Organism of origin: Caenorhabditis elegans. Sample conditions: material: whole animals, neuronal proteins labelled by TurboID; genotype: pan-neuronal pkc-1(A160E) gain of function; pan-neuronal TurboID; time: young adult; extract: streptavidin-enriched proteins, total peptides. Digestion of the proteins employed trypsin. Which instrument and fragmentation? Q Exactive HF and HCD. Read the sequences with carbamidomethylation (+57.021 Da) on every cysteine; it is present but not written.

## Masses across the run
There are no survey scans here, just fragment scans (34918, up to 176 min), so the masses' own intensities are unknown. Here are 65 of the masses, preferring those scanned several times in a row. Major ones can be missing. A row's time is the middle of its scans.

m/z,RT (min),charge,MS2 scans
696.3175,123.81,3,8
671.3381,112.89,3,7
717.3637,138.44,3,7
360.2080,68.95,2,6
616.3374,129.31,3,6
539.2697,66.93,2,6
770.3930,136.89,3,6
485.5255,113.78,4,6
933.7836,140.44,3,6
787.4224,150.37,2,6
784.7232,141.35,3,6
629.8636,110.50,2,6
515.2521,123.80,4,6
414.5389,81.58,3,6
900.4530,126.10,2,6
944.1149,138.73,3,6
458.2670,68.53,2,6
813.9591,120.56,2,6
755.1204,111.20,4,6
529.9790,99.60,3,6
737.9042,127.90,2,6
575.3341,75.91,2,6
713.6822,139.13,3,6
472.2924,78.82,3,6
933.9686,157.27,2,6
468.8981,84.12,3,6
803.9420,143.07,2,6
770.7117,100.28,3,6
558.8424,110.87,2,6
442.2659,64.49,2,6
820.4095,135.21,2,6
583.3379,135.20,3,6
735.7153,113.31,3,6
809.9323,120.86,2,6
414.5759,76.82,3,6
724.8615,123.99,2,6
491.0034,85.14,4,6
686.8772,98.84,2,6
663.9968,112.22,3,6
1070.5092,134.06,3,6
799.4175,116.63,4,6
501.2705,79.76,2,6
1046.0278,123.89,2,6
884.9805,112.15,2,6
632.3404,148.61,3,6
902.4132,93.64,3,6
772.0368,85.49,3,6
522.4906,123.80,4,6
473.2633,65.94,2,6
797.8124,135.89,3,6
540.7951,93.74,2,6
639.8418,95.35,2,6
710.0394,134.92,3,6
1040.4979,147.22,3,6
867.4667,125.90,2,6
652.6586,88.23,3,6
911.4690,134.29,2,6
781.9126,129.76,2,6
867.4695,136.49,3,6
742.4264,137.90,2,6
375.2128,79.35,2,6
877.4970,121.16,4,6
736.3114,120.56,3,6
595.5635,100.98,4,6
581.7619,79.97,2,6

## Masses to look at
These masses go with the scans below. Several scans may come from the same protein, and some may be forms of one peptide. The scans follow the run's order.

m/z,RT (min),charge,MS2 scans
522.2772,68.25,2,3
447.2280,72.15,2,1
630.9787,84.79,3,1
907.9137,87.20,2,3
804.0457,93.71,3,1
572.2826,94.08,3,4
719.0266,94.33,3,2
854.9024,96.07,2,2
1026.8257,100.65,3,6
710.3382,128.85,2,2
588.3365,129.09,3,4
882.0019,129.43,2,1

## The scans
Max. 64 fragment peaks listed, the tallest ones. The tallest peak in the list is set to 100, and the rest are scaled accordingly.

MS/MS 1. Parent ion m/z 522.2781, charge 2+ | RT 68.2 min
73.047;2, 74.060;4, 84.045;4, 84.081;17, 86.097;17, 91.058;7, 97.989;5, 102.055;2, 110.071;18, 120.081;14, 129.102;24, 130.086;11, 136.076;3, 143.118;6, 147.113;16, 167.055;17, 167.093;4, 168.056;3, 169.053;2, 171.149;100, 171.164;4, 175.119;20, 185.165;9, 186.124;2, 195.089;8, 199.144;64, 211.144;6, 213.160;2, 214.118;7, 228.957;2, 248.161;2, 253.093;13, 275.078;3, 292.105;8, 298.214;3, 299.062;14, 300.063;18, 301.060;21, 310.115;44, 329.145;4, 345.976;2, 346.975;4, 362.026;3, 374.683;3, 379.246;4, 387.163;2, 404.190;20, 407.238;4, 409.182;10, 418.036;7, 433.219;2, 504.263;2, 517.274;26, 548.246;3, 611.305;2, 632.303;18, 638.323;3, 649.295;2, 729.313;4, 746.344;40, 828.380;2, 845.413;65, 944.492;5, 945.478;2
Proposed peptide: VVVNDLGGDR, probability 99%
From: SCP2 domain-containing protein (dhs-28, Q21481)
Identified fragments: {"86.097": "imm(L/I)", "171.149": "a2", "175.119": "y1", "186.124": "int(VN-CO)", "199.144": "b2", "214.118": "int(VN)", "298.214": "b3", "329.145": "int(VND)", "387.163": "y4-NH3", "404.190": "y4", "517.274": "y5", "632.303": "y6", "729.313": "y7-NH3", "746.344": "y7", "828.380": "y8-NH3", "845.413": "y8"}

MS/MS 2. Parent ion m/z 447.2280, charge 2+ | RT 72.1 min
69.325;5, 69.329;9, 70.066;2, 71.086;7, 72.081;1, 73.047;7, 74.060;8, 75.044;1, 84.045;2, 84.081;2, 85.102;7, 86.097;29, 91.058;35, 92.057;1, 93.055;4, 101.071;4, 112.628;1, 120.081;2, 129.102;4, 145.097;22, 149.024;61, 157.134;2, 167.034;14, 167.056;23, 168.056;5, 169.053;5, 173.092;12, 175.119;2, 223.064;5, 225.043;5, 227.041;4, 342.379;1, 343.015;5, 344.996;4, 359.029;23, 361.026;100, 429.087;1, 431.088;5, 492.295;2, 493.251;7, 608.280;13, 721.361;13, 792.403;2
Proposed peptide: TAIDNFGR, probability 99%
From: SCP2 domain-containing protein (dhs-28, Q21481)
Identified fragments: {"74.060": "a1", "86.097": "imm(L/I)", "120.081": "imm(F)", "145.097": "a2", "173.092": "b2", "175.119": "y1", "493.251": "y4", "608.280": "y5", "721.361": "y6", "792.403": "y7"}

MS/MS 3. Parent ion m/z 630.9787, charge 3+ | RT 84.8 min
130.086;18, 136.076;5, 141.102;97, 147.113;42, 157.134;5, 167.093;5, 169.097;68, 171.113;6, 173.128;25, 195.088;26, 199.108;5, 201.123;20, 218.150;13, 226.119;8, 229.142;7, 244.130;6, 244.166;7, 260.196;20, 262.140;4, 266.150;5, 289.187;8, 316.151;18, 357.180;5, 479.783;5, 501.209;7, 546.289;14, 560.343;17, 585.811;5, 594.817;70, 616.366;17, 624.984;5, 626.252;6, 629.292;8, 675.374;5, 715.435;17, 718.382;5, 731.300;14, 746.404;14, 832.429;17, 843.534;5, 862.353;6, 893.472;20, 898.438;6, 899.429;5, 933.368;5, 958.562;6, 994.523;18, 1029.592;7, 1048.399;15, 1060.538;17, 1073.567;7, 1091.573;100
Proposed peptide: HGTSSSSSMADKVVQEIK, probability 99%
From: SCP2 domain-containing protein (dhs-28, Q21481)
Identified fragments: {"130.086": "y1-NH3", "147.113": "y1", "167.093": "a2", "195.088": "b2", "260.196": "y2", "357.180": "int(VQE)", "479.783": "y8 2+", "616.366": "y5", "624.984": "p-H2O 3+", "626.252": "b7-H2O", "715.435": "y6", "731.300": "b8", "843.534": "y7", "933.368": "b10", "958.562": "y8", "1029.592": "y9", "1048.399": "b11"}

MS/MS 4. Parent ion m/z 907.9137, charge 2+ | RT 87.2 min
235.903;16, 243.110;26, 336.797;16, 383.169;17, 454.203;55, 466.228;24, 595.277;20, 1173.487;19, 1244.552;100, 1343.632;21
Proposed peptide: SAGGQAVANYDSVEFGDK, probability 90%
From: SCP2 domain-containing protein (dhs-28, Q21481)
Identified fragments: {"243.110": "int(GGQ)", "383.169": "b5-H2O", "454.203": "b6-H2O", "466.228": "y4", "595.277": "y5", "1173.487": "y10", "1244.552": "y11", "1343.632": "y12"}

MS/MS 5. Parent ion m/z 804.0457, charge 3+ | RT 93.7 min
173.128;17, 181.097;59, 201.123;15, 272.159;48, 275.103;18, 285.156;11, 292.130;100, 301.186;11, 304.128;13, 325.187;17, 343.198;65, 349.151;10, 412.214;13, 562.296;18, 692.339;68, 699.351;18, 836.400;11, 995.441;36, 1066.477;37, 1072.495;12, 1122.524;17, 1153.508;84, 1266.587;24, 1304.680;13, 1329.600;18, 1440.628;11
Proposed peptide: YQVNAYTIQEQNCVHFNGPK, probability 90%
From: Cystatin domain-containing protein (C39B5.5, C2BR91)
Identified fragments: {"275.103": "b2-NH3", "285.156": "int(VNA)", "292.130": "b2", "301.186": "y3", "349.151": "int(NAY)", "562.296": "y5", "699.351": "y6", "836.400": "y14 2+", "1072.495": "y9", "1329.600": "y11", "1440.628": "y12-NH3"}
Another precursor seems to contribute: SIAAISASTDPDSFAR/2 at m/z 804.90, with b2 201.123, b3 272.159, b4 343.198, y9 995.441, y10 1066.477, y11 1153.508, y12 1266.587

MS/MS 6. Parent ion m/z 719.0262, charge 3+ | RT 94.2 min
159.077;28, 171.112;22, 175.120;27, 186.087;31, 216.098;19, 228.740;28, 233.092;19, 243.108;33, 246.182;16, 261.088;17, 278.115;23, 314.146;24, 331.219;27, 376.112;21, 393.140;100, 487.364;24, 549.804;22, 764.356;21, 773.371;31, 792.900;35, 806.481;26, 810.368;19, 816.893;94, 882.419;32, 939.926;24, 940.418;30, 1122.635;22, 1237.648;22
Proposed peptide: SAGGQAVANYDSVEFGDKIVK, probability 90%
From: SCP2 domain-containing protein (dhs-28, Q21481)
Identified fragments: {"159.077": "b2", "216.098": "b3", "246.182": "y2", "487.364": "y4", "792.900": "y14 2+", "806.481": "y7"}

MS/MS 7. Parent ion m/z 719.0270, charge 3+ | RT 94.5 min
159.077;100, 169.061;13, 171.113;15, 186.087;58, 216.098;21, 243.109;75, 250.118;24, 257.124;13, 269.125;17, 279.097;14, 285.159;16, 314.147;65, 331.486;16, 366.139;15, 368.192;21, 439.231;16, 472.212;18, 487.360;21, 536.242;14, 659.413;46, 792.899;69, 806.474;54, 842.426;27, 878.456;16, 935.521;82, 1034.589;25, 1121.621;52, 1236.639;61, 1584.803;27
The same precursor as scan 6 and at about the same time. Shared peaks include that scan's b2, b3, y4, y7 and y14 2+.
Proposed peptide: SAGGQAVANYDSVEFGDKIVK, probability 99%
From: SCP2 domain-containing protein (dhs-28, Q21481)
Identified fragments: {"159.077": "b2", "171.113": "int(AV)", "186.087": "int(GQ)", "216.098": "b3", "243.109": "int(GGQ)", "257.124": "int(GQA)", "279.097": "int(YD)", "314.147": "int(AGGQ)", "472.212": "b6", "487.360": "y4", "659.413": "y6", "792.899": "y14 2+", "806.474": "y7", "842.426": "y15 2+", "935.521": "y8", "1034.589": "y9", "1121.621": "y10", "1236.639": "y11", "1584.803": "y14"}

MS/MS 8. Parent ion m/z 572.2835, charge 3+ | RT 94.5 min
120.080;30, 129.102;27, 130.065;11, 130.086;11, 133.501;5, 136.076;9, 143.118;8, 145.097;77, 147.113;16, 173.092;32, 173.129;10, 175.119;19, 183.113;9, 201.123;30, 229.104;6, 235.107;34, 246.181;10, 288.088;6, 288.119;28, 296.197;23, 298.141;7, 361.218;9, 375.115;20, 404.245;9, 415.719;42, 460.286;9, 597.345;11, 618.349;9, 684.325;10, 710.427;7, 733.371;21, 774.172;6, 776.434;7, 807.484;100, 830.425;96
Proposed peptide: not identified

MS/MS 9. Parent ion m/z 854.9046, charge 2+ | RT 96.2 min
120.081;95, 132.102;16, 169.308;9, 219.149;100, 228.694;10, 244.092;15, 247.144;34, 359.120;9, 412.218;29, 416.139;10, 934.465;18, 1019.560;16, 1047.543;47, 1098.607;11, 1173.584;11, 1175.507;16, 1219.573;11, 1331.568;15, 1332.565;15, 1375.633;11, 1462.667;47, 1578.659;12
Proposed peptide: VFSTVDREIGDNEDI, probability 99%
From: Cystatin domain-containing protein (C39B5.5, C2BR91)
Identified fragments: {"120.081": "imm(F)", "132.102": "y1", "219.149": "a2", "244.092": "int(NE)", "247.144": "b2", "359.120": "int(DNE)", "416.139": "int(GDNE)", "934.465": "b8", "1047.543": "b9", "1175.507": "y10", "1219.573": "b11", "1375.633": "y12", "1462.667": "b13"}

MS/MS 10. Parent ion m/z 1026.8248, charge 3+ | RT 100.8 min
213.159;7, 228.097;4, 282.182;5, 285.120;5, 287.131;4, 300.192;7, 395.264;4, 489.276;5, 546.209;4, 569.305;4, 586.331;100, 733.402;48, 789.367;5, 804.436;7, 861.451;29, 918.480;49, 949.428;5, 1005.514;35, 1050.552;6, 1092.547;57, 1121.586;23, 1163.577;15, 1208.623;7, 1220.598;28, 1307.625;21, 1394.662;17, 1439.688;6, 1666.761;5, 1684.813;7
Proposed peptide: LVSILEEHEASSGSSSASSGASSGGAFPSNIR, probability 99%
From: SCP2 domain-containing protein (dhs-28, Q21481)
Identified fragments: {"213.159": "b2", "282.182": "b3-H2O", "300.192": "b3", "395.264": "b4-H2O", "489.276": "y4", "569.305": "y5-NH3", "586.331": "y5", "733.402": "y6", "804.436": "y7", "861.451": "y8", "918.480": "y9", "949.428": "b20-H2O 2+", "1005.514": "y10", "1050.552": "b9", "1092.547": "y11", "1121.586": "b10", "1163.577": "y12", "1208.623": "b11", "1220.598": "y13", "1307.625": "y14", "1394.662": "y15", "1439.688": "b14", "1666.761": "b17-H2O", "1684.813": "b17"}

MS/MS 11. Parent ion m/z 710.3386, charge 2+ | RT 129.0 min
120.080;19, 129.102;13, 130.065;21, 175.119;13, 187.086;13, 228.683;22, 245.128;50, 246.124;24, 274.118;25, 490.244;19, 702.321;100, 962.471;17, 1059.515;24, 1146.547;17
Proposed peptide: SWSPFIPDWER, probability 99%
From: Cystatin domain-containing protein (C39B5.5, C2BR91)
Identified fragments: {"120.080": "imm(F)", "175.119": "y1", "245.128": "int(PF)", "246.124": "a2", "274.118": "b2", "490.244": "y3", "702.321": "y5", "962.471": "y7", "1059.515": "y8", "1146.547": "y9"}

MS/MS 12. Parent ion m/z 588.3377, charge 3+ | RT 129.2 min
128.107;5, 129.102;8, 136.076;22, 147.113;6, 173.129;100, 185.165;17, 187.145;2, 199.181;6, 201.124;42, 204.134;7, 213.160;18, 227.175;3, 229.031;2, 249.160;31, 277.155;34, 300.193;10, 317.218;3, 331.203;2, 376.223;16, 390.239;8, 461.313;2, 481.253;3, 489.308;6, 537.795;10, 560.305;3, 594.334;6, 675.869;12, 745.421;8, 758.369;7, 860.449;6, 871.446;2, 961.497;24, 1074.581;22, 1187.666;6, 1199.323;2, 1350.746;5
Proposed peptide: SIVLYIITDGKNELGK, probability 99%
From: SCP2 domain-containing protein (dhs-28, Q21481)
Identified fragments: {"129.102": "y1-H2O", "136.076": "imm(Y)", "147.113": "y1", "173.129": "a2", "185.165": "int(IV-CO)", "199.181": "int(II-CO)", "201.124": "b2", "204.134": "y2", "213.160": "int(IV)", "227.175": "int(II)", "249.160": "int(LY-CO)", "277.155": "int(LY)", "300.193": "b3", "317.218": "y3", "376.223": "int(VLY)", "390.239": "int(LYI)", "481.253": "y9 2+", "489.308": "int(IVLY)", "537.795": "y10 2+", "560.305": "y5", "594.334": "y11 2+", "675.869": "y12 2+", "745.421": "y7", "860.449": "y8", "961.497": "y9", "1074.581": "y10", "1187.666": "y11"}

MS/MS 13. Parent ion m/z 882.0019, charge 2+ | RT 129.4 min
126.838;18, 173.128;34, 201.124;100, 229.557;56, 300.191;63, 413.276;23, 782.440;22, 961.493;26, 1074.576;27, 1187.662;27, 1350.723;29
The same neutral mass as scan 12, in a different charge state and at about the same time. Shared peaks include that scan's b2, b3, y9, y10 and y11.
Proposed peptide: SIVLYIITDGKNELGK, probability 90%
From: SCP2 domain-containing protein (dhs-28, Q21481)
Identified fragments: {"173.128": "a2", "201.124": "b2", "300.191": "b3", "413.276": "b4", "961.493": "y9", "1074.576": "y10", "1187.662": "y11", "1350.723": "y12"}

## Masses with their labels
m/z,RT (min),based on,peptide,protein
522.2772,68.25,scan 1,VVVNDLGGDR,dhs-28
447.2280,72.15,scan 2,TAIDNFGR,dhs-28
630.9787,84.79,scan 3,HGTSSSSSMADKVVQEIK,dhs-28
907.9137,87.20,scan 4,SAGGQAVANYDSVEFGDK,dhs-28
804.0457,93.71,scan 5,YQVNAYTIQEQNCVHFNGPK,C39B5.5
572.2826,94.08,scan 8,unassigned,-
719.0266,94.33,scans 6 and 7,SAGGQAVANYDSVEFGDKIVK,dhs-28
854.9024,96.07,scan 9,VFSTVDREIGDNEDI,C39B5.5
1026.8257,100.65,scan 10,LVSILEEHEASSGSSSASSGASSGGAFPSNIR,dhs-28
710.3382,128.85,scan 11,SWSPFIPDWER,C39B5.5
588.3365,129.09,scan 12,SIVLYIITDGKNELGK,dhs-28
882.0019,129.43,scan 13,SIVLYIITDGKNELGK,dhs-28

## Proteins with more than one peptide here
- Scans 1, 2, 3, 4, 6, 7, 10, 12 and 13: 7 peptides of SCP2 domain-containing protein (dhs-28, Q21481). These scans cover residues 34-90, 289-320 and 344-359 of its 436 residues.
- Scans 5, 9 and 11: 3 peptides of Cystatin domain-containing protein (C39B5.5, C2BR91). These scans cover residues 141-160 and 175-200 of its 200 residues.